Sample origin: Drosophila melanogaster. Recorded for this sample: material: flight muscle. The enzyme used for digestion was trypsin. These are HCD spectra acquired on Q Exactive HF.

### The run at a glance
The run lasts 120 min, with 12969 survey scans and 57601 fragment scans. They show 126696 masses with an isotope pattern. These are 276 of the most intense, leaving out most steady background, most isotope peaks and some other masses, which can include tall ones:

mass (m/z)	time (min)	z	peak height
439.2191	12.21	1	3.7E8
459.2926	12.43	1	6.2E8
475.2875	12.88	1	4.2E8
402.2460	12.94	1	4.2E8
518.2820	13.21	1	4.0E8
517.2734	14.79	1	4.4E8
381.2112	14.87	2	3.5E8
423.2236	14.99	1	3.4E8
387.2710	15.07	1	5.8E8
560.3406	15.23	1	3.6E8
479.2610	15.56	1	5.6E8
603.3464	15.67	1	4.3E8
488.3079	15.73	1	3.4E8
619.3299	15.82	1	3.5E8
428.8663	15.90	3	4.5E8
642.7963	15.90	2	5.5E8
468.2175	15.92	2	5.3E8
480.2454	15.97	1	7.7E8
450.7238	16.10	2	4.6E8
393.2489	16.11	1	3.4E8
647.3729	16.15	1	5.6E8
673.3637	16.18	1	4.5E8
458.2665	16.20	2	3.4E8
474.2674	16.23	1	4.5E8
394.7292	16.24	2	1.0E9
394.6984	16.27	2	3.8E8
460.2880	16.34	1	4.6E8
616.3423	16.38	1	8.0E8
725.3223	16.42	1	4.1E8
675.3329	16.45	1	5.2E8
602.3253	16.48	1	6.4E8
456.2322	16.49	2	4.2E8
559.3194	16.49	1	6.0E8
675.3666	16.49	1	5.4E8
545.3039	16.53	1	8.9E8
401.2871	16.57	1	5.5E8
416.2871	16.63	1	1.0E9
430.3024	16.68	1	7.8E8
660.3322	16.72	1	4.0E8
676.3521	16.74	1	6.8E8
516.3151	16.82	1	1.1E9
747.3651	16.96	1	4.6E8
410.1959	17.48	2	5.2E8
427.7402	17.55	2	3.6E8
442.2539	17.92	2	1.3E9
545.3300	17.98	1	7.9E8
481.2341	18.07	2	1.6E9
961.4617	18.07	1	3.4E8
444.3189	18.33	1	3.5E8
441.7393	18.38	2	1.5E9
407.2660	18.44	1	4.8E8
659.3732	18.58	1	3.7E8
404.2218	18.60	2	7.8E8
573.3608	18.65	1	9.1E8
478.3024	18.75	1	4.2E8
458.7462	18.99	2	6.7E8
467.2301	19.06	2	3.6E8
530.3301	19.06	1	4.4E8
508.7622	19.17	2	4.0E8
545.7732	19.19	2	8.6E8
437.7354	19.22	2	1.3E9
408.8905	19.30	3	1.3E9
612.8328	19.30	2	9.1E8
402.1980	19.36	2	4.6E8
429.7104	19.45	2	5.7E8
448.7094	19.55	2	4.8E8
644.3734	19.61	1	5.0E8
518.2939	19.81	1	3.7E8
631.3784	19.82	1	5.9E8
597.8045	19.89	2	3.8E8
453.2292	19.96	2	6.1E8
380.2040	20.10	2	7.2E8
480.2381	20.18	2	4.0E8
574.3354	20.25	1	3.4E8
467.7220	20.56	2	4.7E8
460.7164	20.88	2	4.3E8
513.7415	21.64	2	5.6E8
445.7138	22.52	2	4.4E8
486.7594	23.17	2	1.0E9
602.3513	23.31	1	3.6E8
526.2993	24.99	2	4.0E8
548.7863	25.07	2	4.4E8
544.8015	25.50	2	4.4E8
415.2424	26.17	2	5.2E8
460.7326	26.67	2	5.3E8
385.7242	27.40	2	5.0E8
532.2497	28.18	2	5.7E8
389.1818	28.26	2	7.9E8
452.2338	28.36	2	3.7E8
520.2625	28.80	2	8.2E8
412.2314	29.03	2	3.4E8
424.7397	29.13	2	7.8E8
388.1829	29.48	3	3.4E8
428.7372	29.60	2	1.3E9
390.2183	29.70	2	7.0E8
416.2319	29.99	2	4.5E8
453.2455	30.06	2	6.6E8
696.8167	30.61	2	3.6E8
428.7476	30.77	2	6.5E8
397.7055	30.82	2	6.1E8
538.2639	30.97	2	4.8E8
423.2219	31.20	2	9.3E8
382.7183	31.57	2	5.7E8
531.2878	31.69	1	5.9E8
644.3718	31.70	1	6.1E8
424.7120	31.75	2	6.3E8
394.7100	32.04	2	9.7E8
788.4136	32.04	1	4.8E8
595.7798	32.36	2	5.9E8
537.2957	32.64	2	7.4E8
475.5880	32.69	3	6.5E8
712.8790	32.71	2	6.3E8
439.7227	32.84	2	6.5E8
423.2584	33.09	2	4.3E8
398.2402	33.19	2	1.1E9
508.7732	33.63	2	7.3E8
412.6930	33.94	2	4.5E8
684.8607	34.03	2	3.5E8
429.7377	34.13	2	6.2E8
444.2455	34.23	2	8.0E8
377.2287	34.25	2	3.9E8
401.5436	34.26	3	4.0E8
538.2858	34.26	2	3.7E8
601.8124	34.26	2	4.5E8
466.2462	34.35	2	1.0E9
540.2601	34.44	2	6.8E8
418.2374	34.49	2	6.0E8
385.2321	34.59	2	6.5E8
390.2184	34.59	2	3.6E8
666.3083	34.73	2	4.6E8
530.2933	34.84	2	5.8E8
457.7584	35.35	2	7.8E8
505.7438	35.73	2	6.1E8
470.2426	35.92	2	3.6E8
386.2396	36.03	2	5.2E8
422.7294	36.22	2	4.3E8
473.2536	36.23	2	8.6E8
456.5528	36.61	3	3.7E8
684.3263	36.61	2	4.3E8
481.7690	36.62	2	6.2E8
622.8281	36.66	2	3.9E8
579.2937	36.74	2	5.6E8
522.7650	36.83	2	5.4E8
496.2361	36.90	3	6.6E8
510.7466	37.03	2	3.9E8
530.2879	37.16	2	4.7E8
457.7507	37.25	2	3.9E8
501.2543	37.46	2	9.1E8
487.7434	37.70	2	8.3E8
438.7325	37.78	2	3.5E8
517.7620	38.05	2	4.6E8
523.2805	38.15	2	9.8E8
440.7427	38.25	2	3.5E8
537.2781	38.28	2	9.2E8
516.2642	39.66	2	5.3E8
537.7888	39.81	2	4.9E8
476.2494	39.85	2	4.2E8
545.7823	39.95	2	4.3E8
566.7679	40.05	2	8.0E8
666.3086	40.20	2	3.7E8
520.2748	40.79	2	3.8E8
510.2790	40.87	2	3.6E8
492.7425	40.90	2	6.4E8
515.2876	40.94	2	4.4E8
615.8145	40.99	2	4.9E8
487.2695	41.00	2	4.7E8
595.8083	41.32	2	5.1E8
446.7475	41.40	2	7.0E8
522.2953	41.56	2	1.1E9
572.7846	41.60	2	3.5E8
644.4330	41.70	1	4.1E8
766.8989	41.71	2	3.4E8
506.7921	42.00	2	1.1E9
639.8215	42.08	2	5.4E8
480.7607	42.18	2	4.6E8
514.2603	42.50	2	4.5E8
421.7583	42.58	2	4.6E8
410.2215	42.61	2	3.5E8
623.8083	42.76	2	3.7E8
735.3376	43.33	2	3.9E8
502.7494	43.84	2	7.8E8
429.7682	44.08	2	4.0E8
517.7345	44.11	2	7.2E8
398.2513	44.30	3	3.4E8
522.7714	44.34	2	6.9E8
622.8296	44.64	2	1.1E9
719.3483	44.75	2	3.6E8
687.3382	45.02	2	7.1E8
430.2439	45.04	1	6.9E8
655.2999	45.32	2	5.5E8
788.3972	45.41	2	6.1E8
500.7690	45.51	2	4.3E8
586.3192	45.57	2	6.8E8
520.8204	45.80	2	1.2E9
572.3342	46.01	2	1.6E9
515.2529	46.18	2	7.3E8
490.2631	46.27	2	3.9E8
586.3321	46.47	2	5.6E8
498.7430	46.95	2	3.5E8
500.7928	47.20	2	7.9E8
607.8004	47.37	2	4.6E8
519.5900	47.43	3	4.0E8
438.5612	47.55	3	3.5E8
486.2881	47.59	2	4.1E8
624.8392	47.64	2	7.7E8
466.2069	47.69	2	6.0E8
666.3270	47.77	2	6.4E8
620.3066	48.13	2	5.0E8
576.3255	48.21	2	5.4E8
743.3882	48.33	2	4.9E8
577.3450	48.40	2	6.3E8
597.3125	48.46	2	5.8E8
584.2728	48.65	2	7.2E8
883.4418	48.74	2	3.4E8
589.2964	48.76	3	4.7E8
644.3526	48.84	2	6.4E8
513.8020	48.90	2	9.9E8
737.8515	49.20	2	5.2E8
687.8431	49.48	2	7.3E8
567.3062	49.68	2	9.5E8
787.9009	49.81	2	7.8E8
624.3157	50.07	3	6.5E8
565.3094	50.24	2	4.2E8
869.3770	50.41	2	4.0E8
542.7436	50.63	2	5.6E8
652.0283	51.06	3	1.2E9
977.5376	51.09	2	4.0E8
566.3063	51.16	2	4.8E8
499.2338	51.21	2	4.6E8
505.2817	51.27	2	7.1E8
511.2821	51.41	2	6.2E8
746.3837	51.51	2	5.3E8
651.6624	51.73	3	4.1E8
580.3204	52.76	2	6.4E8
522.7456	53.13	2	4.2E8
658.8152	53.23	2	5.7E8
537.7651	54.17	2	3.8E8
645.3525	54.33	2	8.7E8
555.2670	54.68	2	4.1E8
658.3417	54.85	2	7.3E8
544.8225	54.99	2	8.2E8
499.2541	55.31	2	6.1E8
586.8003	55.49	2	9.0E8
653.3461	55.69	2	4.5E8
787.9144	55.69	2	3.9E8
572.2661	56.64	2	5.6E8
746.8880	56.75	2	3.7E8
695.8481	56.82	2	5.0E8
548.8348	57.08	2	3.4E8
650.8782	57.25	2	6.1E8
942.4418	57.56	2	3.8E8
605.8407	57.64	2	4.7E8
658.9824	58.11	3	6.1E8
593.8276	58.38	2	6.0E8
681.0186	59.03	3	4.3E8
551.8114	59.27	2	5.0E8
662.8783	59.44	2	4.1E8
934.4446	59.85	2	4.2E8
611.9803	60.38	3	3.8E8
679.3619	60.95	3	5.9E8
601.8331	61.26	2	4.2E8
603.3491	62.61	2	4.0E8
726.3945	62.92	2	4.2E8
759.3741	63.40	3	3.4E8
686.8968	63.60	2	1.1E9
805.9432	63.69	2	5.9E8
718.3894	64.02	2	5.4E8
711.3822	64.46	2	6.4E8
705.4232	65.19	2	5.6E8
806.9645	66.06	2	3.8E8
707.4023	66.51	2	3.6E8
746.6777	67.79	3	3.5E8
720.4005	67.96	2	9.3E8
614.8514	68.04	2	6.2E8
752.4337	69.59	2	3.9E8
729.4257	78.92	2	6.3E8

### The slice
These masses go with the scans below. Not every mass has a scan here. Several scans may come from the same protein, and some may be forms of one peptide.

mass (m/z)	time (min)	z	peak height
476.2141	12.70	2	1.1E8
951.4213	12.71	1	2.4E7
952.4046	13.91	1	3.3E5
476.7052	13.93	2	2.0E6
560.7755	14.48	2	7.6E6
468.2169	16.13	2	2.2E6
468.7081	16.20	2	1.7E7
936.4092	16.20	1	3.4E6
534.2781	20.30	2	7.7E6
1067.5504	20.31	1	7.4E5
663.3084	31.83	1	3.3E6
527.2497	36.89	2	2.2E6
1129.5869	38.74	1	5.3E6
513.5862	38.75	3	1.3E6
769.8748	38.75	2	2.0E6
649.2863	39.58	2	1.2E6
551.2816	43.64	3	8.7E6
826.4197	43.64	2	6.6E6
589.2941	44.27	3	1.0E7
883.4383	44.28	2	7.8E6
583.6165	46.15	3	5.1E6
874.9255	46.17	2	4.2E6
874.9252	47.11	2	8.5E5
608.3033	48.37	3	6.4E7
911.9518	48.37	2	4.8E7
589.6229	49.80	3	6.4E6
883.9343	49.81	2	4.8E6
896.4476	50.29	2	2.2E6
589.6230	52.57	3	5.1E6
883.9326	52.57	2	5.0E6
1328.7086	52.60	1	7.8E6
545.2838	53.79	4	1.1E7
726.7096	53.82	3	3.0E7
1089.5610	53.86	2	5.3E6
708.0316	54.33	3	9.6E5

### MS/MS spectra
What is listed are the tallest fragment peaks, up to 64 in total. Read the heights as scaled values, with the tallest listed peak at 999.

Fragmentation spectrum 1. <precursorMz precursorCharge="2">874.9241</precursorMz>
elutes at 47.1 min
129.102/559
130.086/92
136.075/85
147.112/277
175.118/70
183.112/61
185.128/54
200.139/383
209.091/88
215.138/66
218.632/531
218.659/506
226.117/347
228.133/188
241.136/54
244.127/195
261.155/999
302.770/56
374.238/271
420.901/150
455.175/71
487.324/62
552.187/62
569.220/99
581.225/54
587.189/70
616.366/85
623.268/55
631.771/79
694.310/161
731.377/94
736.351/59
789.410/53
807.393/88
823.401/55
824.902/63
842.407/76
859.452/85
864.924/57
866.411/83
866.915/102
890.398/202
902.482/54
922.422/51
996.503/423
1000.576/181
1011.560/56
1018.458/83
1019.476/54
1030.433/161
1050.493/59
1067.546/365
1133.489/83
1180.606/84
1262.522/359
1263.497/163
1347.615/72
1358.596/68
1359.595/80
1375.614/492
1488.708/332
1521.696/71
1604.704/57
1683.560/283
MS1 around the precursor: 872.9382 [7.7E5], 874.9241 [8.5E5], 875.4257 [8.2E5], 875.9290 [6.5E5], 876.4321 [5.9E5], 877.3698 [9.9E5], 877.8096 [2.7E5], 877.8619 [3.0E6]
Peak annotations:
y1 147.112
y2 261.155
y3 374.238
y4 487.324
y5 616.366
y7 859.452
y8 996.503
y9 1067.546
y13 1521.696
b2 228.133
b5 569.220
b8 890.398
b9 1018.458
b10 1133.489
b11 1262.522
b11^2+ 631.771
b12 1375.614
b13 1488.708
y1-18 129.102
y1-17 130.086
y2-17 244.127
b5-17 552.187
b12-17 1358.596
a2 200.139
a12 1347.615
parent-17^2+ 866.411
IA internal 185.128
LN[-17.0265]DE internal 455.175
parent-17^2+ 13C 866.915
b12-17 13C 1359.595
Match: NLN[-17.0265]DEIAHQDELINK
Certainty: leaning
Source protein: Myosin heavy chain, muscle (Mhc, P05661), if the peptide is right

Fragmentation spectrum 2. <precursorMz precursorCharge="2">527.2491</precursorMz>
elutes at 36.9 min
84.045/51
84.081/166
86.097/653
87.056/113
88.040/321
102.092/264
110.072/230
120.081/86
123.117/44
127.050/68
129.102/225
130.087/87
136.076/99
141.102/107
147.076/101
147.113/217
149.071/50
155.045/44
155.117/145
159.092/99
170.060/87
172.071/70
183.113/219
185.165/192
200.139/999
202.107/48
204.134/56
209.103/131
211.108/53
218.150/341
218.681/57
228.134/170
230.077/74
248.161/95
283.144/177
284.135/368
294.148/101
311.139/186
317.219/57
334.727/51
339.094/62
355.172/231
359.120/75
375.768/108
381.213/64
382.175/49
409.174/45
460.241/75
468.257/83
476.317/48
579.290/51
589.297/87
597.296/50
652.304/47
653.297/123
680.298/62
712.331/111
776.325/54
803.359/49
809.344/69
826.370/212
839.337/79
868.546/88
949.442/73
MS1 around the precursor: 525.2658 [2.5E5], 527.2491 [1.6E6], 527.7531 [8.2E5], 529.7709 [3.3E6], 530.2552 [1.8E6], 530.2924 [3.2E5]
Peak annotations:
y1 147.076
y2 284.135
y3 355.172
y4 468.257
y5 597.296
y6 712.331
y7 826.370
b2 228.134
y5-18 579.290
y7-17 809.344
b2-17 211.108
a1 87.056
a2 200.139
AH internal 209.103
ND internal 230.077
NDE internal 359.120
imm. E-18 84.045
imm. L/I 86.097
imm. D 88.040
imm. H 110.072
Match: NLNDEIAHQ
Certainty: confident
Source protein: Myosin heavy chain, muscle (Mhc, P05661)

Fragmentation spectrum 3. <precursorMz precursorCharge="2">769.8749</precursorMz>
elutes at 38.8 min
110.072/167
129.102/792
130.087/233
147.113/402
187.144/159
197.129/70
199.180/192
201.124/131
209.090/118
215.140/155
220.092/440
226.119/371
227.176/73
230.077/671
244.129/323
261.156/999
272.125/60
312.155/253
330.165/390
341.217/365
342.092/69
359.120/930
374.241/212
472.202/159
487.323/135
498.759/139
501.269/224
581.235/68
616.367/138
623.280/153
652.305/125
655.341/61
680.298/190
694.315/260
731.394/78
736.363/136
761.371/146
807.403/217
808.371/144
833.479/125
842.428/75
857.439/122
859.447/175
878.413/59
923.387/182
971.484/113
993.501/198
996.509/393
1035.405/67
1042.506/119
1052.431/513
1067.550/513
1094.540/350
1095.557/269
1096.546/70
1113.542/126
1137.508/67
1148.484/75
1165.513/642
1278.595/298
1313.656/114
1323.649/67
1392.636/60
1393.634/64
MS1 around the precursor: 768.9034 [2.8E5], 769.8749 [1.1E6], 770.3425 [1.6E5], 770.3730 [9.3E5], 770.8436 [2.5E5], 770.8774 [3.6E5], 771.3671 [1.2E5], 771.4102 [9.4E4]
Peak annotations:
y1 147.113
y2 261.156
y3 374.241
y4 487.323
y5 616.367
y6 731.394
y7 859.447
y8 996.509
y8^2+ 498.759
y9 1067.550
y11^2+ 655.341
b2 230.077
b3 359.120
b4 472.202
b6 680.298
b8 923.387
b9 1052.431
b10 1165.513
b11 1278.595
b12 1392.636
y1-18 129.102
y1-17 130.087
y2-17 244.129
y7-17 842.428
b3-17 342.092
b9-17 1035.405
b10-17 1148.484
a6 652.305
parent-17^2+ 761.371
LI-28 internal 199.180
LI internal 227.176
LIN internal 341.217
imm. H 110.072
b12 13C 1393.634
Match: NDEIAHQDELINK
Certainty: confident
Source protein: Myosin heavy chain, muscle (Mhc, P05661)

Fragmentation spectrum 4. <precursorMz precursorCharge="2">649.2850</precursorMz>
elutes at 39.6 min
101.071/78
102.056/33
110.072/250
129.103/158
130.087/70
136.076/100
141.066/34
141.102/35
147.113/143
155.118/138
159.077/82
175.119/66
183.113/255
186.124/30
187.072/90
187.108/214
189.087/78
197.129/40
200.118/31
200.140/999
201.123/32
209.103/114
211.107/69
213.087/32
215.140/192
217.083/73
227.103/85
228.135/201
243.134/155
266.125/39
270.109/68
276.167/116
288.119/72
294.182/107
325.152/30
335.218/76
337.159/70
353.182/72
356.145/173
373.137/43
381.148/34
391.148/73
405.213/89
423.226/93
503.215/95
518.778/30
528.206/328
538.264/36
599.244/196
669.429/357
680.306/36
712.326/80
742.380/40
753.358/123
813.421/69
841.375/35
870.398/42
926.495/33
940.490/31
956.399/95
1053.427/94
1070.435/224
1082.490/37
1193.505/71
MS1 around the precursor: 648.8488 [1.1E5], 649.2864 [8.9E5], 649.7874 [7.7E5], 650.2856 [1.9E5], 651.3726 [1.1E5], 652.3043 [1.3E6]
Relative to scan 2, the neutral mass is about 244.07 Da heavier. Recurring here: scan 2's b2. Moved by the same mass: scan 2's y1 to 391.148 (y3 here), y2 to 528.206 (y4 here), y3 to 599.244 (y5 here), y4 to 712.326 (y6 here), y5 to 841.375 (y7 here).
Peak annotations:
y3 391.148
y4 528.206
y5 599.244
y6 712.326
y7 841.375
y8 956.399
y9 1070.435
b2 228.135
y3-18 373.137
b2-17 211.107
b3-17 325.152
a2 200.140
imm. Q 101.071
imm. E 102.056
imm. H 110.072
Match: NLNDEIAHQDE
Certainty: confident
Source protein: Myosin heavy chain, muscle (Mhc, P05661)

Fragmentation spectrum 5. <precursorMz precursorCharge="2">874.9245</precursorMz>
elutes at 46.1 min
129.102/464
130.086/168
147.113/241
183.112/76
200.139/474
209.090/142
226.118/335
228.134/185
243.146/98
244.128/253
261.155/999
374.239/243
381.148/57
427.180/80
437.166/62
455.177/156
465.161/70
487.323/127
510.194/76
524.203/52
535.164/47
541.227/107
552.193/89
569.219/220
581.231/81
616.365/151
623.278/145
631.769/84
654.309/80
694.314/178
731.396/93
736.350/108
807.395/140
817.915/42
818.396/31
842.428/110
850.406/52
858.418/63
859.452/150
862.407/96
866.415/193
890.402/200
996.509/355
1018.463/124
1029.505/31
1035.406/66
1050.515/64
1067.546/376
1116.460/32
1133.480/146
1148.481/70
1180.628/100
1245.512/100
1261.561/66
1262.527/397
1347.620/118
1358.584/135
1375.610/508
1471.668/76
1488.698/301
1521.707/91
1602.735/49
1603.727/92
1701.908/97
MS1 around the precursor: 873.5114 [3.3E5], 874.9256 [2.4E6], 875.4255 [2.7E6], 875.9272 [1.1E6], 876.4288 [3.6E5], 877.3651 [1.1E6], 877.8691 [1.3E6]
Against scan 3, the neutral mass is about 210.10 Da heavier. Shared peaks include scan 3's y2, y3, y4, y5, y6, y7, y8 and y9. Moved by the same mass: scan 3's b3 to 569.219 (b5 here), b6 to 890.402 (b8 here), b8 to 1133.480 (b10 here), b9 to 1262.527 (b11 here), b10 to 1375.610 (b12 here).
Peak annotations:
y1 147.113
y2 261.155
y3 374.239
y4 487.323
y5 616.365
y6 731.396
y7 859.452
y8 996.509
y9 1067.546
y10 1180.628
y13 1521.707
b2 228.134
b5 569.219
b8 890.402
b9 1018.463
b10 1133.480
b11 1262.527
b11^2+ 631.769
b12 1375.610
b13 1488.698
b14 1602.735
y1-18 129.102
y1-17 130.086
y2-18 243.146
y2-17 244.128
y7-17 842.428
y9-17 1050.515
b5-17 552.193
b10-17 1116.460
b11-17 1245.512
b12-17 1358.584
b13-17 1471.668
a2 200.139
a5 541.227
a8 862.407
a12 1347.620
parent-17^2+ 866.415
LN[-17.0265]DE internal 455.177
HQDE internal 510.194
b14 13C 1603.727
Match: NLN[-17.0265]DEIAHQDELINK
Certainty: leaning
Source protein: Myosin heavy chain, muscle (Mhc, P05661), if the peptide is right

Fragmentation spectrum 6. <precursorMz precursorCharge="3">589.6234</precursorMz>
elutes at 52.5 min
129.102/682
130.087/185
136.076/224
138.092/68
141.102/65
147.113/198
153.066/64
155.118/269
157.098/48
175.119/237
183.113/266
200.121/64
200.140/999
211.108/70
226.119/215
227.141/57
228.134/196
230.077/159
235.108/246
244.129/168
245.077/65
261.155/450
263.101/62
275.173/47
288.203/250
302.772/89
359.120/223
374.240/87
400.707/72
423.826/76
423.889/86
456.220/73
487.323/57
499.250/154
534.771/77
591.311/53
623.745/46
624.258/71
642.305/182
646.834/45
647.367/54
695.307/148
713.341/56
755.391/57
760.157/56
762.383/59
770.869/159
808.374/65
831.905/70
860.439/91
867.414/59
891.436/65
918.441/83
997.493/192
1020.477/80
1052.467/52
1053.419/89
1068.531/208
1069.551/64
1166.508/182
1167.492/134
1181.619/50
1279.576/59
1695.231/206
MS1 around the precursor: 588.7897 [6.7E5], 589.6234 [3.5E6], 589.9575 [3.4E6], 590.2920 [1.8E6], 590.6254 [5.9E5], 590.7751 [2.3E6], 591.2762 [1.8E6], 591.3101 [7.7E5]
Against scan 3, the neutral mass is about 228.11 Da heavier. The peaks in common include scan 3's y1, y2, y3 and y4.
Peak annotations:
y1 147.113
y2 261.155
y3 374.240
y4 487.323
y7 860.439
y8 997.493
y8^2+ 499.250
y9 1068.531
y9^2+ 534.771
y10 1181.619
y10^2+ 591.311
y12^2+ 713.341
b2 228.134
y1-18 129.102
y1-17 130.087
y2-17 244.129
y11-18^2+ 646.834
b2-17 211.108
a2 200.140
NDE internal 359.120
Match: NLNDEIAHQ[+0.9840]DELINK
Certainty: fairly confident
Source protein: Myosin heavy chain, muscle (Mhc, P05661)

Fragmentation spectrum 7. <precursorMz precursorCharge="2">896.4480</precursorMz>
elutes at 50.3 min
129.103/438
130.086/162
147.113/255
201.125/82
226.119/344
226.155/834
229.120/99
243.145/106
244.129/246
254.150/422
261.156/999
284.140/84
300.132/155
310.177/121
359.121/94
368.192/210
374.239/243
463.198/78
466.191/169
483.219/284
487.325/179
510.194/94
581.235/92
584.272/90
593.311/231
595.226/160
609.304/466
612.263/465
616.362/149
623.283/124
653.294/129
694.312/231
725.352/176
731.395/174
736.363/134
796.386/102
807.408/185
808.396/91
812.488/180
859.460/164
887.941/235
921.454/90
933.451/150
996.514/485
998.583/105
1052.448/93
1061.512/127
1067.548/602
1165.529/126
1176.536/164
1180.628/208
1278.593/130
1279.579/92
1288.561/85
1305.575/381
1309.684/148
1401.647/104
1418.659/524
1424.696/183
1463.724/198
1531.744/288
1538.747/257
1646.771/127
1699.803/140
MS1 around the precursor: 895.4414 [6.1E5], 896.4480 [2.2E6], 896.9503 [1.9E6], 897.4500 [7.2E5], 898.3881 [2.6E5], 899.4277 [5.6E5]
Compared with scan 6, this peptide measures about 25.03 Da heavier. The peaks in common include scan 6's y1, y2, y3 and y4.
Peak annotations:
y1 147.113
y2 261.156
y3 374.239
y4 487.325
y5 616.362
y6 731.395
y7 859.460
y8 996.514
y9 1067.548
y10 1180.628
y11 1309.684
y12 1424.696
y13 1538.747
b2 254.150
b3 368.192
b4 483.219
b5 612.263
b6 725.352
b7 796.386
b8 933.451
b9 1061.512
b10 1176.536
b11 1305.575
b11^2+ 653.294
b12 1418.659
b13 1531.744
y1-18 129.103
y1-17 130.086
y2-18 243.145
y2-17 244.129
b4-17 466.191
b11-17 1288.561
b12-17 1401.647
a2 226.155
a5 584.272
parent-17^2+ 887.941
NDE internal 359.121
HQDE internal 510.194
Match: [+26.0157]-NLNDEIAHQDELINK
Certainty: leaning
Source protein: Myosin heavy chain, muscle (Mhc, P05661), if the peptide is right

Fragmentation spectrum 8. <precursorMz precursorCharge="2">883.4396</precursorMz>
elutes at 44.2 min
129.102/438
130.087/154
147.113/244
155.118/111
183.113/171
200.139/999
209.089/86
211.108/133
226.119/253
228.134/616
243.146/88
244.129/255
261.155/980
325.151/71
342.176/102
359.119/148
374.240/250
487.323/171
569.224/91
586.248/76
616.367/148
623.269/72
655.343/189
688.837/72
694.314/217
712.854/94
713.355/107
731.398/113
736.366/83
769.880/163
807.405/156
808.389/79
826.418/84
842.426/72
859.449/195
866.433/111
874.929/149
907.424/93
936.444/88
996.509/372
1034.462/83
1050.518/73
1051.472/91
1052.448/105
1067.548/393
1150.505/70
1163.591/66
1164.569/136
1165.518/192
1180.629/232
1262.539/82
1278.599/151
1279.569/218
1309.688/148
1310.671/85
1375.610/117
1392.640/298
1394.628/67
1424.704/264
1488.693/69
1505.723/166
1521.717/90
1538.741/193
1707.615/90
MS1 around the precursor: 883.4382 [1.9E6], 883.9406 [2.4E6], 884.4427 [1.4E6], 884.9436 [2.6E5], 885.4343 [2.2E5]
Relative to scan 6, the neutral mass is about 0.98 Da lighter. Recurring here: that scan's b2, y1, y2, y3 and y4. Shifted by that mass, divided by the ion's charge: scan 6's y7 to 859.449, y8 to 996.509, y9 to 1067.548, y10 to 1180.629, y12^2+ to 712.854.
Peak annotations:
y1 147.113
y2 261.155
y3 374.240
y4 487.323
y5 616.367
y6 731.398
y7 859.449
y8 996.509
y9 1067.548
y10 1180.629
y11 1309.688
y11^2+ 655.343
y12 1424.704
y12^2+ 712.854
y13 1538.741
y13^2+ 769.880
y14^2+ 826.418
b2 228.134
b3 342.176
b5 586.248
b8 907.424
b10 1150.505
b11 1279.569
b12 1392.640
b13 1505.723
y1-18 129.102
y1-17 130.087
y2-18 243.146
y2-17 244.129
y7-17 842.426
y9-17 1050.518
y10-17 1163.591
y13-17 1521.717
b2-17 211.108
b3-17 325.151
b5-17 569.224
b11-17 1262.539
b12-17 1375.610
b13-17 1488.693
a2 200.139
parent-17^2+ 874.929
NDE internal 359.119
y12^2+ 13C 713.355
Match: NLNDEIAHQDELINK
Certainty: confident
Source protein: Myosin heavy chain, muscle (Mhc, P05661)

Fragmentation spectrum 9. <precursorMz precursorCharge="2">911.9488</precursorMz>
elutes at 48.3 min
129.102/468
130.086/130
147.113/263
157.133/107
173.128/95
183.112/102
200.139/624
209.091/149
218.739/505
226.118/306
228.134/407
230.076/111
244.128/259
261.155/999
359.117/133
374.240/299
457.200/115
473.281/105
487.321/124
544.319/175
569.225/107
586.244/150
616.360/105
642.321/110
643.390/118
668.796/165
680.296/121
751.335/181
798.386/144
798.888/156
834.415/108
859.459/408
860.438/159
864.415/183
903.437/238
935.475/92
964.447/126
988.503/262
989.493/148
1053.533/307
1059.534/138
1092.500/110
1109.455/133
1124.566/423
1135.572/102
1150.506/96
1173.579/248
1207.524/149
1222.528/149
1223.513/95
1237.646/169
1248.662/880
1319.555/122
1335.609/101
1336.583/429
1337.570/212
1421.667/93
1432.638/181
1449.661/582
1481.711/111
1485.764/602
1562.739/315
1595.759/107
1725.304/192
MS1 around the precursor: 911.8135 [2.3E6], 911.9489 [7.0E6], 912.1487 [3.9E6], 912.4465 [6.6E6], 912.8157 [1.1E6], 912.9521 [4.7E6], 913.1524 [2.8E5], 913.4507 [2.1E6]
Relative to scan 8, this peptide measures about 57.02 Da heavier. Recurring here: that scan's b2, b5, y1, y2, y3, y4, y5 and y7. Moved by the same mass: scan 8's b8 to 964.447, b10 to 1207.524, b11 to 1336.583, b12 to 1449.661, b13 to 1562.739.
Peak annotations:
y1 147.113
y2 261.155
y3 374.240
y4 487.321
y5 616.360
y7 859.459
y8 1053.533
y9 1124.566
y10 1237.646
y12 1481.711
y13 1595.759
y13^2+ 798.386
b2 228.134
b4 457.200
b5 586.244
b8 964.447
b9 1092.500
b10 1207.524
b11 1336.583
b11^2+ 668.796
b12 1449.661
b13 1562.739
y1-18 129.102
y1-17 130.086
y2-17 244.128
b5-17 569.225
b11-17 1319.555
b12-17 1432.638
a2 200.139
a12 1421.667
parent-17^2+ 903.437
ND internal 230.076
NDE internal 359.117
y13^2+ 13C 798.888
Match: NLNDEIAH[+57.0215]QDELINK
Certainty: fairly confident
Source protein: Myosin heavy chain, muscle (Mhc, P05661)

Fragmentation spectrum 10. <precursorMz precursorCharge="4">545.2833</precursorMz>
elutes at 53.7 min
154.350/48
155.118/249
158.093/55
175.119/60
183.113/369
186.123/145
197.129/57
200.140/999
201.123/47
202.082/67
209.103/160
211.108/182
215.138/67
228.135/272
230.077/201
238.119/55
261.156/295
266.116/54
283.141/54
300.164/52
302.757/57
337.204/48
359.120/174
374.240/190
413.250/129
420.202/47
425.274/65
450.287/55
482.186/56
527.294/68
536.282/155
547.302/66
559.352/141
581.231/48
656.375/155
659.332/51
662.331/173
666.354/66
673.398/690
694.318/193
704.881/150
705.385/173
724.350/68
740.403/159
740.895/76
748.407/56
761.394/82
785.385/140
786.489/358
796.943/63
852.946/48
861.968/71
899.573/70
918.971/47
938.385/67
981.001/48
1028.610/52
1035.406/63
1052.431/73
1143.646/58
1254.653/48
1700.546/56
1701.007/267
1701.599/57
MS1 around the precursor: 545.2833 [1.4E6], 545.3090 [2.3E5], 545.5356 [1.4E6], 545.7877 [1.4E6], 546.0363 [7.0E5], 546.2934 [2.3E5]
Against scan 9, the neutral mass is about 355.22 Da heavier. Shared peaks include that scan's b2, y2 and y3.
Peak annotations:
y2 261.156
y3 374.240
y4 559.352
y5 673.398
y5^2+ 337.204
y6 786.489
y7 899.573
y7^2+ 450.287
y8 1028.610
y9 1143.646
y11^2+ 704.881
y12^2+ 740.403
y13^2+ 796.943
y15^2+ 918.971
b2 228.135
y5-17 656.375
y10-17 1254.653
y14-17^2+ 852.946
b2-17 211.108
a2 200.140
ND-28 internal 202.082
AH internal 209.103
ND internal 230.077
NDE internal 359.120
INK[+57.0215] internal 413.250
NK[+57.0215]LN internal 527.294
y11^2+ 13C 705.385
Match: NLNDEIAHQDELINK[+57.0215]LNK
Certainty: fairly confident
Source protein: Myosin heavy chain, muscle (Mhc, P05661)

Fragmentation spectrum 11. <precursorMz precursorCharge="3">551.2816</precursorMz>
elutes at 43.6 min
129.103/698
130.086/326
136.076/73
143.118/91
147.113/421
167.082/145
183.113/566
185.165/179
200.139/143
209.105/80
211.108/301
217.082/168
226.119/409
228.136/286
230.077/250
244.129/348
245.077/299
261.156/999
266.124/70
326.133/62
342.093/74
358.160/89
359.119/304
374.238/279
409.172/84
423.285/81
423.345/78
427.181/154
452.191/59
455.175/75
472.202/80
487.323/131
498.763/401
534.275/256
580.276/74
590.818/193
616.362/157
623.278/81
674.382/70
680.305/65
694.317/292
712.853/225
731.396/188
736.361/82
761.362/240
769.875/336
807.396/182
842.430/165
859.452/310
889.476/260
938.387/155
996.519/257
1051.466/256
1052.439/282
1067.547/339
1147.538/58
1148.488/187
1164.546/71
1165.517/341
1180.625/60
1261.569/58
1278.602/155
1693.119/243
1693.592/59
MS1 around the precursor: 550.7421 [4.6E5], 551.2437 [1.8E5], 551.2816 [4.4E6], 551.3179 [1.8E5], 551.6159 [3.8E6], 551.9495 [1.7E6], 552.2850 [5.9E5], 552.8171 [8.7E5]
Compared with scan 3, this peptide measures about 113.09 Da heavier. The peaks in common include scan 3's y3, y4, y5, y6, y7, y8, y8^2+ and y9. Moved by the same mass: scan 3's b3 to 472.202 (b4 here), b9 to 1165.517 (b10 here), b10 to 1278.602 (b11 here).
Peak annotations:
y1 147.113
y2 261.156
y3 374.238
y4 487.323
y5 616.362
y6 731.396
y7 859.452
y8 996.519
y8^2+ 498.763
y9 1067.547
y9^2+ 534.275
y10 1180.625
y10^2+ 590.818
y12^2+ 712.853
y13^2+ 769.875
b2 228.136
b4 472.202
b10 1165.517
b11 1278.602
y1-18 129.103
y1-17 130.086
y2-17 244.129
y7-17 842.430
y13-17^2+ 761.362
b2-17 211.108
b3-17 326.133
b4-17 455.175
b10-17 1148.488
b11-17 1261.569
a2 200.139
AH internal 209.105
DE-28 internal 217.082
ND internal 230.077
DE internal 245.077
HQ internal 266.124
DEI internal 358.160
NDE internal 359.119
AHQD internal 452.191
Match: LNDEIAHQDELINK
Certainty: confident
Source protein: Myosin heavy chain, muscle (Mhc, P05661)

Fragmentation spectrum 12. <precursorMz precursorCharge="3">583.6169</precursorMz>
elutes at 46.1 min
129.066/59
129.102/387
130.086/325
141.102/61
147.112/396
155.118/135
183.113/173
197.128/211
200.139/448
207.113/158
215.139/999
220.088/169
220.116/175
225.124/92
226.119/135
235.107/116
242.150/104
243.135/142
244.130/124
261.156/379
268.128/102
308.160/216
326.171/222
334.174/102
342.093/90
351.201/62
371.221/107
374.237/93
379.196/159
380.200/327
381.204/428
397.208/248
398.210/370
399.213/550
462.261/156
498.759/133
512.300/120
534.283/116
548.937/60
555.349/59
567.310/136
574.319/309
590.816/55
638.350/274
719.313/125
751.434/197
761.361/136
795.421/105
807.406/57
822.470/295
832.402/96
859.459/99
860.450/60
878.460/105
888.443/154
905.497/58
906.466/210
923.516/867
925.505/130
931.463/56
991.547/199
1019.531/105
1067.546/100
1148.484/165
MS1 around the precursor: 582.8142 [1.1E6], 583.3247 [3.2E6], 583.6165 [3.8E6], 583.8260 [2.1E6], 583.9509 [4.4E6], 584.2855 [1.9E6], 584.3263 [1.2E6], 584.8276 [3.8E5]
Compared with scan 8, this peptide measures about 17.04 Da lighter. Shared peaks include that scan's y1, y2, y3, y7 and y9. Moved by the same mass, divided by the ion's charge: that scan's y13^2+ to 761.361.
Peak annotations:
y1 147.112
y2 261.156
y3 374.237
y7 859.459
y8^2+ 498.759
y9 1067.546
y10^2+ 590.816
y13^2+ 761.361
y1-18 129.102
y1-17 130.086
y2-17 244.130
a2 200.139
Match: NLN[-17.0265]DEIAHQDELINK
Certainty: leaning
Source protein: Myosin heavy chain, muscle (Mhc, P05661), if the peptide is right

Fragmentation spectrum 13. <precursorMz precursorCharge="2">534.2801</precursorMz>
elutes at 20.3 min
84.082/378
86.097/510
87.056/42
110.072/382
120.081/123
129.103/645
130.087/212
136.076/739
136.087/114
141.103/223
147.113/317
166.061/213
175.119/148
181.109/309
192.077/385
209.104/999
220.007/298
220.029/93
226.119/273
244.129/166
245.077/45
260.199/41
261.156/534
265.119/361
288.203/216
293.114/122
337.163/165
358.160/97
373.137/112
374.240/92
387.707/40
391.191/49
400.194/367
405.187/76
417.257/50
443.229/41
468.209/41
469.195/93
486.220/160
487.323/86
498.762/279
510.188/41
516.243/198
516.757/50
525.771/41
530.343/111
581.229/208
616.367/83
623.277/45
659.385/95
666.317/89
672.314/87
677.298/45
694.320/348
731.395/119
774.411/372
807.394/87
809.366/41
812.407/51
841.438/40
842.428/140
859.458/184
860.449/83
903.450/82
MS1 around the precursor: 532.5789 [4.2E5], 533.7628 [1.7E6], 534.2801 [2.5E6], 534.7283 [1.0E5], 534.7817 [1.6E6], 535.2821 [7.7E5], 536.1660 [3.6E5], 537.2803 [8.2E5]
Compared with scan 3, this peptide measures about 471.19 Da lighter. Shared peaks include that scan's y1, y2, y3, y4, y5, y6, y7 and y8^2+. Shifted by that mass: that scan's b6 to 209.104 (b2 here), b9 to 581.229 (b5 here), b10 to 694.320 (b6 here), b11 to 807.394 (b7 here).
Peak annotations:
y1 147.113
y2 261.156
y3 374.240
y4 487.323
y5 616.367
y6 731.395
y7 859.458
y8^2+ 498.762
b2 209.104
b3 337.163
b5 581.229
b6 694.320
b7 807.394
y1-18 129.103
y1-17 130.087
y2-17 244.129
y7-18 841.438
y7-17 842.428
b6-17 677.298
a2 181.109
a6 666.317
parent-17^2+ 525.771
DE internal 245.077
DEL internal 358.160
QDE internal 373.137
QDEL internal 486.220
imm. K-17 84.082
imm. L/I 86.097
imm. N 87.056
imm. H 110.072
Match: AHQDELINK
Certainty: confident
Source protein: Myosin heavy chain, muscle (Mhc, P05661)

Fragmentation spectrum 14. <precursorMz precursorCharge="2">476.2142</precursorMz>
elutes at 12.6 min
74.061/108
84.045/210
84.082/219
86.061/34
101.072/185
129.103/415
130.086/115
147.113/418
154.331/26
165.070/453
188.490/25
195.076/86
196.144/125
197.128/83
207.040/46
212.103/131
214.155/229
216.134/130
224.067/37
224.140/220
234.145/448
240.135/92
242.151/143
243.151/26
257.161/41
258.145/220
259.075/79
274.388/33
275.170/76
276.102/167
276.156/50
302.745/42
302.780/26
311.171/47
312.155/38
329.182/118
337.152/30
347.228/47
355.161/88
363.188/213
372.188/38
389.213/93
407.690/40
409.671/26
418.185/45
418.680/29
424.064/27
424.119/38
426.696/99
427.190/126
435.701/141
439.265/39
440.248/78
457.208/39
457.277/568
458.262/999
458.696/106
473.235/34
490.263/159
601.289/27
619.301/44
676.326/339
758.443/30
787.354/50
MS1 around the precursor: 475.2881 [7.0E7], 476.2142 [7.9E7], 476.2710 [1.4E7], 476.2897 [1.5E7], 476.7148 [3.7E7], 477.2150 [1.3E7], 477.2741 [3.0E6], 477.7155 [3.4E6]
Peak annotations:
y1 147.113
y2 275.170
y3 389.213
y4 490.263
y5 619.301
y6 676.326
b2 276.102
y1-18 129.103
y1-17 130.086
y2-18 257.161
y2-17 258.145
y3-17 372.188
y4-17 473.235
y5-18 601.289
y7-17 787.354
b2-64 212.103
b2-17 259.075
imm. T 74.061
imm. E-18 84.045
imm. K-17 84.082
imm. Q 101.072
Match: M[+15.9949]QGETNQK
Certainty: confident
Source protein: Myosin heavy chain, muscle (Mhc, P05661)

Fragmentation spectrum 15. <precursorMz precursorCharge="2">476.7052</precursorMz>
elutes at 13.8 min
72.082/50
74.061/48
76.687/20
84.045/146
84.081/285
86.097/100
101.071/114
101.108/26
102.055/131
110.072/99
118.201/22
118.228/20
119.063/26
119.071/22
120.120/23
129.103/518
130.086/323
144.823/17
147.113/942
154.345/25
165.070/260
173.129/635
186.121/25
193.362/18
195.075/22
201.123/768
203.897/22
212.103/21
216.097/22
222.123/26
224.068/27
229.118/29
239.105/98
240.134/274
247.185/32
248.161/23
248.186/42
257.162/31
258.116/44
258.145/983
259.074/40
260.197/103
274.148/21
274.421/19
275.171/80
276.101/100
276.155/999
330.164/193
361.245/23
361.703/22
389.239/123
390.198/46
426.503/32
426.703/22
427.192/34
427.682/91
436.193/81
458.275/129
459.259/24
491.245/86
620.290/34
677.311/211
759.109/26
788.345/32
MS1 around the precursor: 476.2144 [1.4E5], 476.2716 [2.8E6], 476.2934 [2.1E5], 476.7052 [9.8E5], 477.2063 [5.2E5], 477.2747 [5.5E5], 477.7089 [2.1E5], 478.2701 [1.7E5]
Compared with scan 14, this peptide measures about 0.98 Da heavier. Recurring here: scan 14's b2, y1 and y2. Shifted by that mass: that scan's y3 to 390.198, y4 to 491.245, y5 to 620.290, y6 to 677.311.
Peak annotations:
y1 147.113
y2 275.171
y3 390.198
y4 491.245
y5 620.290
y6 677.311
b2 276.101
y1-18 129.103
y1-17 130.086
y2-18 257.162
y2-17 258.145
y7-17 788.345
b2-64 212.103
b2-17 259.074
imm. T 74.061
imm. E-18 84.045
imm. K-17 84.081
imm. Q 101.071
imm. K 101.108
imm. E 102.055
Match: M[+15.9949]QGETN[+0.9840]QK
Certainty: confident
Source protein: Myosin heavy chain, muscle (Mhc, P05661)

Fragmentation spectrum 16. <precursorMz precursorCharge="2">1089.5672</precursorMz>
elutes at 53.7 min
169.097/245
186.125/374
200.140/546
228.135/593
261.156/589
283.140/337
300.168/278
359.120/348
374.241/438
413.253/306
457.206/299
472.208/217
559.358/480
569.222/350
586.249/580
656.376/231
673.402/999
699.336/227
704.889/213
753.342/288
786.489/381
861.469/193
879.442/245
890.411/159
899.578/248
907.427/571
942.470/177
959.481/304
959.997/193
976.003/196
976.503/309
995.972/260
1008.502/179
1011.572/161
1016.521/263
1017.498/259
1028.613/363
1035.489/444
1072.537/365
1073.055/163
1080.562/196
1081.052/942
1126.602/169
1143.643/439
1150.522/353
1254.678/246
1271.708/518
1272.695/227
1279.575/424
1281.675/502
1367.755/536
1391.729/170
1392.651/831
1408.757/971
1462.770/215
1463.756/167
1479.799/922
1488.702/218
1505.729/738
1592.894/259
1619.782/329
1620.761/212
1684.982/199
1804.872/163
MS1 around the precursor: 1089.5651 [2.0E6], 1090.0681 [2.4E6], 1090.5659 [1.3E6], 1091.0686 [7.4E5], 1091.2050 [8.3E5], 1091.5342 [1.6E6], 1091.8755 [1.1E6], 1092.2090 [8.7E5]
The same neutral mass as scan 10, in a different charge state and at about the same time. Recurring here: scan 10's y3, y4, y5, y6, y7, y8, y9 and y11^2+.
Peak annotations:
y2 261.156
y3 374.241
y4 559.358
y5 673.402
y6 786.489
y7 899.578
y8 1028.613
y9 1143.643
y10 1271.708
y11 1408.757
y11^2+ 704.889
y12 1479.799
y13 1592.894
y14^2+ 861.469
y16^2+ 976.003
b2 228.135
b4 457.206
b5 586.249
b6 699.336
b8 907.427
b9 1035.489
b10 1150.522
b11 1279.575
b12 1392.651
b13 1505.729
b14 1619.782
b15 1804.872
b16^2+ 959.481
b17^2+ 1016.521
y5-17 656.376
y8-17 1011.572
y9-17 1126.602
y10-17 1254.678
y11-17 1391.729
y12-17 1462.770
b5-17 569.222
b7-17 753.342
b8-17 890.411
b13-17 1488.702
a2 200.140
a8 879.442
parent-18^2+ 1080.562
parent-17^2+ 1081.052
NK[+57.0215] internal 300.168
NDE internal 359.120
INK[+57.0215] internal 413.253
LNDE internal 472.208
y16^2+ 13C 976.503
Match: NLNDEIAHQDELINK[+57.0215]LNK
Certainty: fairly confident
Source protein: Myosin heavy chain, muscle (Mhc, P05661)

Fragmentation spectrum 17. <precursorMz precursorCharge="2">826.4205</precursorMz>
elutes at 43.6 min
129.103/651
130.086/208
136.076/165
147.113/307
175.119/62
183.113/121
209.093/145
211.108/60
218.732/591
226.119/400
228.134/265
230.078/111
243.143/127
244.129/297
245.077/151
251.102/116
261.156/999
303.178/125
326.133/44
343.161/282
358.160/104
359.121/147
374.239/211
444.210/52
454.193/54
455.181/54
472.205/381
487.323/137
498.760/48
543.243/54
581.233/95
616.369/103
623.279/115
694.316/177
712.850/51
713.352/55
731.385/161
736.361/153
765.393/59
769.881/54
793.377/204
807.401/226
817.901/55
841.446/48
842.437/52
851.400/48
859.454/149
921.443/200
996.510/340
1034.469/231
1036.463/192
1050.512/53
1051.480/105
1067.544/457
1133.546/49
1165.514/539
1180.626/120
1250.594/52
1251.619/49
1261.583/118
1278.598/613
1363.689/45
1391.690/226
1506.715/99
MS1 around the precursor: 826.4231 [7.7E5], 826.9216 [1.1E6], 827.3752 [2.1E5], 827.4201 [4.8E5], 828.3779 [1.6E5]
Same neutral mass as scan 11, in a different charge state and at about the same time. Shared peaks include scan 11's y6, y7, y8, y8^2+, y9, y10, y12^2+ and y13^2+.
Peak annotations:
y1 147.113
y2 261.156
y3 374.239
y4 487.323
y5 616.369
y6 731.385
y7 859.454
y8 996.510
y8^2+ 498.760
y9 1067.544
y10 1180.626
y12^2+ 712.850
y13^2+ 769.881
b2 228.134
b3 343.161
b4 472.205
b7 793.377
b8 921.443
b9 1036.463
b10 1165.514
b11 1278.598
b12 1391.690
y1-18 129.103
y1-17 130.086
y2-17 244.129
y7-18 841.446
y7-17 842.437
y9-17 1050.512
b2-17 211.108
b3-17 326.133
b4-18 454.193
b4-17 455.181
b11-17 1261.583
a4 444.210
a7 765.393
a11 1250.594
a12 1363.689
parent-17^2+ 817.901
ND internal 230.078
DE internal 245.077
DEI internal 358.160
NDE internal 359.121
y12^2+ 13C 713.352
Match: LNDEIAHQDELINK
Certainty: confident
Source protein: Myosin heavy chain, muscle (Mhc, P05661)

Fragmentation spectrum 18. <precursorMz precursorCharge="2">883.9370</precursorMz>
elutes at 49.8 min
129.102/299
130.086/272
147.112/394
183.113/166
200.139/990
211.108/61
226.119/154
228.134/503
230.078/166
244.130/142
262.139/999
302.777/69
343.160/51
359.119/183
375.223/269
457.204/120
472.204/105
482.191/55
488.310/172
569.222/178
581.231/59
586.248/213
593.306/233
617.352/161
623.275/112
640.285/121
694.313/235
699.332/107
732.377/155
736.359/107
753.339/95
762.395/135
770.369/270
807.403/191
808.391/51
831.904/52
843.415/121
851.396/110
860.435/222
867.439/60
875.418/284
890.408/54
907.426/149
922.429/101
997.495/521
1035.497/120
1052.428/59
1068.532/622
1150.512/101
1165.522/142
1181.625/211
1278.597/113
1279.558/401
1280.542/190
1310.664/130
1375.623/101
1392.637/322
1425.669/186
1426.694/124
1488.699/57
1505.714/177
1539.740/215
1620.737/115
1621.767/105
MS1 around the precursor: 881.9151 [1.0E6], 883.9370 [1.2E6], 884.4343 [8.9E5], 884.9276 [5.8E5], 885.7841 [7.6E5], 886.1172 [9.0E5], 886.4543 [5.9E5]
Same neutral mass as scan 6, in a different charge state, but 3 min earlier. A modification may sit on another residue here, which would move the fragments between the two sites. The peaks in common include that scan's b2, y1, y7, y8, y9 and y10.
Peak annotations:
y1 147.112
y2 262.139
y3 375.223
y4 488.310
y5 617.352
y6 732.377
y7 860.435
y8 997.495
y9 1068.532
y10 1181.625
y11 1310.664
y12 1425.669
y13 1539.740
b2 228.134
b4 457.204
b5 586.248
b6 699.332
b7 770.369
b8 907.426
b9 1035.497
b10 1150.512
b11 1279.558
b11^2+ 640.285
b12 1392.637
b13 1505.714
b14 1620.737
y1-18 129.102
y1-17 130.086
y2-18 244.130
y7-17 843.415
b2-17 211.108
b5-17 569.222
b7-17 753.339
b8-17 890.408
b12-17 1375.623
b13-17 1488.699
a2 200.139
parent-17^2+ 875.418
ND internal 230.078
LND internal 343.160
NDE internal 359.119
LNDE internal 472.204
Match: NLNDEIAHQDELIN[+0.9840]K
Certainty: confident
Source protein: Myosin heavy chain, muscle (Mhc, P05661)

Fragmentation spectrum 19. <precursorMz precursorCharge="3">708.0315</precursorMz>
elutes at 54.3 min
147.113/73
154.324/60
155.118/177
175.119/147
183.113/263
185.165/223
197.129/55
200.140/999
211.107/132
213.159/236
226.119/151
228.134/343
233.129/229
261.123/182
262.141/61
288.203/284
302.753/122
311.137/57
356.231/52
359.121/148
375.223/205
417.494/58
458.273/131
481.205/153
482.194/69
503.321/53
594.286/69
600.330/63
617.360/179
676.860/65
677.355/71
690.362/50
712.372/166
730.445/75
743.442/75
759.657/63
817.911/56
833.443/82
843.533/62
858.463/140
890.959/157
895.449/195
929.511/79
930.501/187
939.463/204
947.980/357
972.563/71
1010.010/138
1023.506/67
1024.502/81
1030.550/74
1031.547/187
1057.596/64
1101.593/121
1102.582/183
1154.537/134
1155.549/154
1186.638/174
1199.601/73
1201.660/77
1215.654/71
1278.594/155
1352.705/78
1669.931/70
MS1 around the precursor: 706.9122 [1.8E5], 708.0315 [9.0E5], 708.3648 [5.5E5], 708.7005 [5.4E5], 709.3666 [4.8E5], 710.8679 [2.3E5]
Relative to scan 10, this peptide measures about 56.03 Da lighter. Recurring here: that scan's b2. Moved by the same mass: scan 10's y4 to 503.321, y5 to 617.360, y6 to 730.445, y7 to 843.533, y8 to 972.563.
Peak annotations:
y1 147.113
y2 262.141
y3 375.223
y4 503.321
y5 617.360
y6 730.445
y7 843.533
y8 972.563
y10 1215.654
y11 1352.705
y11^2+ 676.860
y12^2+ 712.372
y14^2+ 833.443
y15^2+ 890.959
y16^2+ 947.980
b2 228.134
y5-17 600.330
y16-17^2+ 939.463
b2-17 211.107
a2 200.140
INK internal 356.231
NDE internal 359.121
Match: NLNDEIAHQDELINKLN[+0.9840]K
Certainty: confident
Source protein: Myosin heavy chain, muscle (Mhc, P05661)

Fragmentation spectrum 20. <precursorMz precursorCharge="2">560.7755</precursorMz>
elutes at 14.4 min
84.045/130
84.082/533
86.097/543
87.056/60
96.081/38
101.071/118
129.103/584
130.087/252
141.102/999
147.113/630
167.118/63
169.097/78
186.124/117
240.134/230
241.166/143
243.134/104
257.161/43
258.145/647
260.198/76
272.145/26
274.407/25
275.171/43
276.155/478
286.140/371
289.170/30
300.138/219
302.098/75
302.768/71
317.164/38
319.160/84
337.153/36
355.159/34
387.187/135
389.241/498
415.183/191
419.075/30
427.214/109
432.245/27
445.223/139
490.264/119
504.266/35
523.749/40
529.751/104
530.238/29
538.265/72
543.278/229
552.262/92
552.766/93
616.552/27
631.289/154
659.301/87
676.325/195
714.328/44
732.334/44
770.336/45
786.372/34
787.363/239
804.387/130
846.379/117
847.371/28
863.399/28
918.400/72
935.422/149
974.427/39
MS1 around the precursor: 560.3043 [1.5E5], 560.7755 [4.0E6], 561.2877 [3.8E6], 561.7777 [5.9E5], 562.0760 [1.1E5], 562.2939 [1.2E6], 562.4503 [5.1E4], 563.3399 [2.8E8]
Compared with scan 14, this peptide measures about 169.12 Da heavier. Recurring here: scan 14's y1, y2, y4 and y6. Moved by the same mass: scan 14's b2 to 445.223 (b3 here).
Peak annotations:
y1 147.113
y2 275.171
y4 490.264
y6 676.325
y7 804.387
y8 935.422
b2 317.164
b3 445.223
b5 631.289
b6 732.334
b7 846.379
b8 974.427
y1-18 129.103
y1-17 130.087
y2-18 257.161
y2-17 258.145
y6-17 659.301
y7-18 786.372
y7-17 787.363
y8-17 918.400
b2-17 300.138
b3-18 427.214
b6-18 714.328
b7-17^2+ 415.183
a2 289.170
parent-17^2+ 552.262
imm. E-18 84.045
imm. K-17 84.082
imm. N 87.056
imm. Q 101.071
parent-17^2+ 13C 552.766
Match: K[+57.0215]MQGETNQK
Certainty: leaning
Also possible: [+57.0215]-KMQGETNQK [doubtful]
The fragments leave the site open.
Source protein: Myosin heavy chain, muscle (Mhc, P05661)

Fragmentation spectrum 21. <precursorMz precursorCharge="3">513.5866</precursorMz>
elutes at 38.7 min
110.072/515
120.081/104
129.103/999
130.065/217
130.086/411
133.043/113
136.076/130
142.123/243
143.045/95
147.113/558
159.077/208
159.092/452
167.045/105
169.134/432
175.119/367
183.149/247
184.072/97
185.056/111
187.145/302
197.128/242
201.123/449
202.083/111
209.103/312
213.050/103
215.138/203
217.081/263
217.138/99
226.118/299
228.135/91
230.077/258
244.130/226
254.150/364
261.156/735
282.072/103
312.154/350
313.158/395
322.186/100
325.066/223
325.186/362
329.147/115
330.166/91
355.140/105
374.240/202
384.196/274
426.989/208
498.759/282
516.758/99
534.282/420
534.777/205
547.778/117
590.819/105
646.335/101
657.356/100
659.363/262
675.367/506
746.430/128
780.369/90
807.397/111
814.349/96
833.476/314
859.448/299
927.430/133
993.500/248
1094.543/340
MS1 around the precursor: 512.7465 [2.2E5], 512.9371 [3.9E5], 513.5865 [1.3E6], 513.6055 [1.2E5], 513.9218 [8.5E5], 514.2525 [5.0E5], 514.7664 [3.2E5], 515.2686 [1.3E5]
The same neutral mass as scan 3, at another charge and at about the same time. Shared peaks include scan 3's b2, y1, y2, y3, y7 and y8^2+.
Peak annotations:
y1 147.113
y2 261.156
y3 374.240
y7 859.448
y8^2+ 498.759
y9^2+ 534.282
y10^2+ 590.819
b2 230.077
y1-18 129.103
y1-17 130.086
y2-17 244.130
y11-18^2+ 646.335
b2-17 213.050
a2 202.083
IAH internal 322.186
imm. H 110.072
Match: NDEIAHQDELINK
Certainty: confident
Source protein: Myosin heavy chain, muscle (Mhc, P05661)

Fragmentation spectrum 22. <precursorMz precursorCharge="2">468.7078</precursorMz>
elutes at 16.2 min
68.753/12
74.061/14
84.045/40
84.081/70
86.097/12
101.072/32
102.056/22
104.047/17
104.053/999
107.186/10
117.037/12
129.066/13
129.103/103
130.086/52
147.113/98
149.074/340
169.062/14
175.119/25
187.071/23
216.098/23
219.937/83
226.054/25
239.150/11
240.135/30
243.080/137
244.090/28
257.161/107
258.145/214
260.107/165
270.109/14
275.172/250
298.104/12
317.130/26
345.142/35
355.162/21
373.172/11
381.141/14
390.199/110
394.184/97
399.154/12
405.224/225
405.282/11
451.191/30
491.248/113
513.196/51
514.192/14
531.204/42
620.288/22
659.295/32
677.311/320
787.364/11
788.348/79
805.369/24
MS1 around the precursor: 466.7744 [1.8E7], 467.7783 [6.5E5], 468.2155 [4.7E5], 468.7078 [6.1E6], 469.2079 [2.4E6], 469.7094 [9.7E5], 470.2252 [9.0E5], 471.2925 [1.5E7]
Against scan 15, this peptide measures about 15.99 Da lighter. Shared peaks include that scan's y1, y2, y3, y4, y5 and y6. Moved by the same mass: scan 15's b2 to 260.107.
Peak annotations:
y1 147.113
y2 275.172
y3 390.199
y4 491.248
y5 620.288
y6 677.311
y7 805.369
b2 260.107
b3 317.130
y1-18 129.103
y1-17 130.086
y2-18 257.161
y2-17 258.145
y3-17 373.172
y6-18 659.295
y7-18 787.364
y7-17 788.348
y7-18^2+ 394.184
b2-17 243.080
GE-18 internal 169.062
GE internal 187.071
TN[+0.9840]Q internal 345.142
imm. T 74.061
imm. E-18 84.045
imm. K-17 84.081
imm. Q 101.072
imm. E 102.056
imm. M 104.053
Match: MQGETN[+0.9840]QK
Certainty: confident
Source protein: Myosin heavy chain, muscle (Mhc, P05661)

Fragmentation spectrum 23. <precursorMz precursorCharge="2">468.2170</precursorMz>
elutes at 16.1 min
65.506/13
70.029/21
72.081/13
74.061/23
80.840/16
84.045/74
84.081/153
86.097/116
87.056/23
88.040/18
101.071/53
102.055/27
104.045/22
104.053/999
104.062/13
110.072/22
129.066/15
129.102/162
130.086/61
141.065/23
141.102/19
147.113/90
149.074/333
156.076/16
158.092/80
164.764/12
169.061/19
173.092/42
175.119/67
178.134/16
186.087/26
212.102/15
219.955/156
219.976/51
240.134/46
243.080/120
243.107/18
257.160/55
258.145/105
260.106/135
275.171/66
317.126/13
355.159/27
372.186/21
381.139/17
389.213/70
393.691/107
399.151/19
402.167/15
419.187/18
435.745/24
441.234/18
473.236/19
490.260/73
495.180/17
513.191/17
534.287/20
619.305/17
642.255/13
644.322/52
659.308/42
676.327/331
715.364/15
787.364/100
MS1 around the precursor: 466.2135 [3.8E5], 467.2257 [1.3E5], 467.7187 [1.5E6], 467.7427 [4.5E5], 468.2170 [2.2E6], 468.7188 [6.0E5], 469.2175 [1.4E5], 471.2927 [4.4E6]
Relative to scan 22, the neutral mass is about 0.98 Da lighter. Recurring here: that scan's b2, b3, y1 and y2. Moved by the same mass: that scan's y3 to 389.213, y4 to 490.260, y5 to 619.305, y6 to 676.327.
Peak annotations:
y1 147.113
y2 275.171
y3 389.213
y4 490.260
y5 619.305
y6 676.327
b2 260.106
b3 317.126
y1-18 129.102
y1-17 130.086
y2-18 257.160
y2-17 258.145
y3-17 372.186
y4-17 473.236
y7-17 787.364
y7-18^2+ 393.691
b2-17 243.080
QG-28 internal 158.092
QG internal 186.087
NQ internal 243.107
imm. T 74.061
imm. E-18 84.045
imm. K-17 84.081
imm. N 87.056
imm. Q 101.071
imm. E 102.055
imm. M 104.053
Match: MQGETNQK
Certainty: confident
Source protein: Myosin heavy chain, muscle (Mhc, P05661)

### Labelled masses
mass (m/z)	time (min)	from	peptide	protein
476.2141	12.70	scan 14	M[+15.9949]QGETNQK	Mhc
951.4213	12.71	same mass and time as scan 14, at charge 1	M[+15.9949]QGETNQK	Mhc
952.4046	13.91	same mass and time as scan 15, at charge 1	M[+15.9949]QGETN[+0.9840]QK	Mhc
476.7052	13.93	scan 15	M[+15.9949]QGETN[+0.9840]QK	Mhc
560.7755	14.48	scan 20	K[+57.0215]MQGETNQK (site uncertain)	Mhc
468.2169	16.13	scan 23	MQGETNQK	Mhc
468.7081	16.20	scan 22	MQGETN[+0.9840]QK	Mhc
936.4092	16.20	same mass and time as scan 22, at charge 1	MQGETN[+0.9840]QK	Mhc
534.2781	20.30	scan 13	AHQDELINK	Mhc
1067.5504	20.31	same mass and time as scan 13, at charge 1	AHQDELINK	Mhc
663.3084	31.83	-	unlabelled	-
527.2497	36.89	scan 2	NLNDEIAHQ	Mhc
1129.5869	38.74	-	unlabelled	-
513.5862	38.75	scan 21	NDEIAHQDELINK	Mhc
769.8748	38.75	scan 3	NDEIAHQDELINK	Mhc
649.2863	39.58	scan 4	NLNDEIAHQDE	Mhc
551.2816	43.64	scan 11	LNDEIAHQDELINK	Mhc
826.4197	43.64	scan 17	LNDEIAHQDELINK	Mhc
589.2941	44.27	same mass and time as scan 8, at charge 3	NLNDEIAHQDELINK	Mhc
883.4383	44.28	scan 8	NLNDEIAHQDELINK	Mhc
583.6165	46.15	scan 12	NLN[-17.0265]DEIAHQDELINK (uncertain)	Mhc, if the peptide is right
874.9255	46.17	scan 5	NLN[-17.0265]DEIAHQDELINK (uncertain)	Mhc, if the peptide is right
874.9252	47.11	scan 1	NLN[-17.0265]DEIAHQDELINK (uncertain)	Mhc, if the peptide is right
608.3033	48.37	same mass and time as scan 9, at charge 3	NLNDEIAH[+57.0215]QDELINK	Mhc
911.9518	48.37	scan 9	NLNDEIAH[+57.0215]QDELINK	Mhc
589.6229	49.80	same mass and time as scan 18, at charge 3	NLNDEIAHQDELIN[+0.9840]K	Mhc
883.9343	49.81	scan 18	NLNDEIAHQDELIN[+0.9840]K	Mhc
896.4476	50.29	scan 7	[+26.0157]-NLNDEIAHQDELINK (uncertain)	Mhc, if the peptide is right
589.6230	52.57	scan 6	NLNDEIAHQ[+0.9840]DELINK	Mhc
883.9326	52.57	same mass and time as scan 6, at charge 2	NLNDEIAHQ[+0.9840]DELINK	Mhc
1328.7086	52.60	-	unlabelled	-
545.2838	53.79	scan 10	NLNDEIAHQDELINK[+57.0215]LNK	Mhc
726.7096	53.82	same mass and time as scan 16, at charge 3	NLNDEIAHQDELINK[+57.0215]LNK	Mhc
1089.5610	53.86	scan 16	NLNDEIAHQDELINK[+57.0215]LNK	Mhc
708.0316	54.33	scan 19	NLNDEIAHQDELINKLN[+0.9840]K	Mhc

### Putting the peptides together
- Scans 2, 3, 4, 6, 8, 9, 10, 11, 13, 14, 15, 16, 17, 18, 19, 20, 21, 22 and 23: 9 peptides of Myosin heavy chain, muscle (Mhc, P05661). These scans cover residues 976-993 and 996-1004 of its 1962 residues. Scans 1, 5, 7 and 12 may belong here too.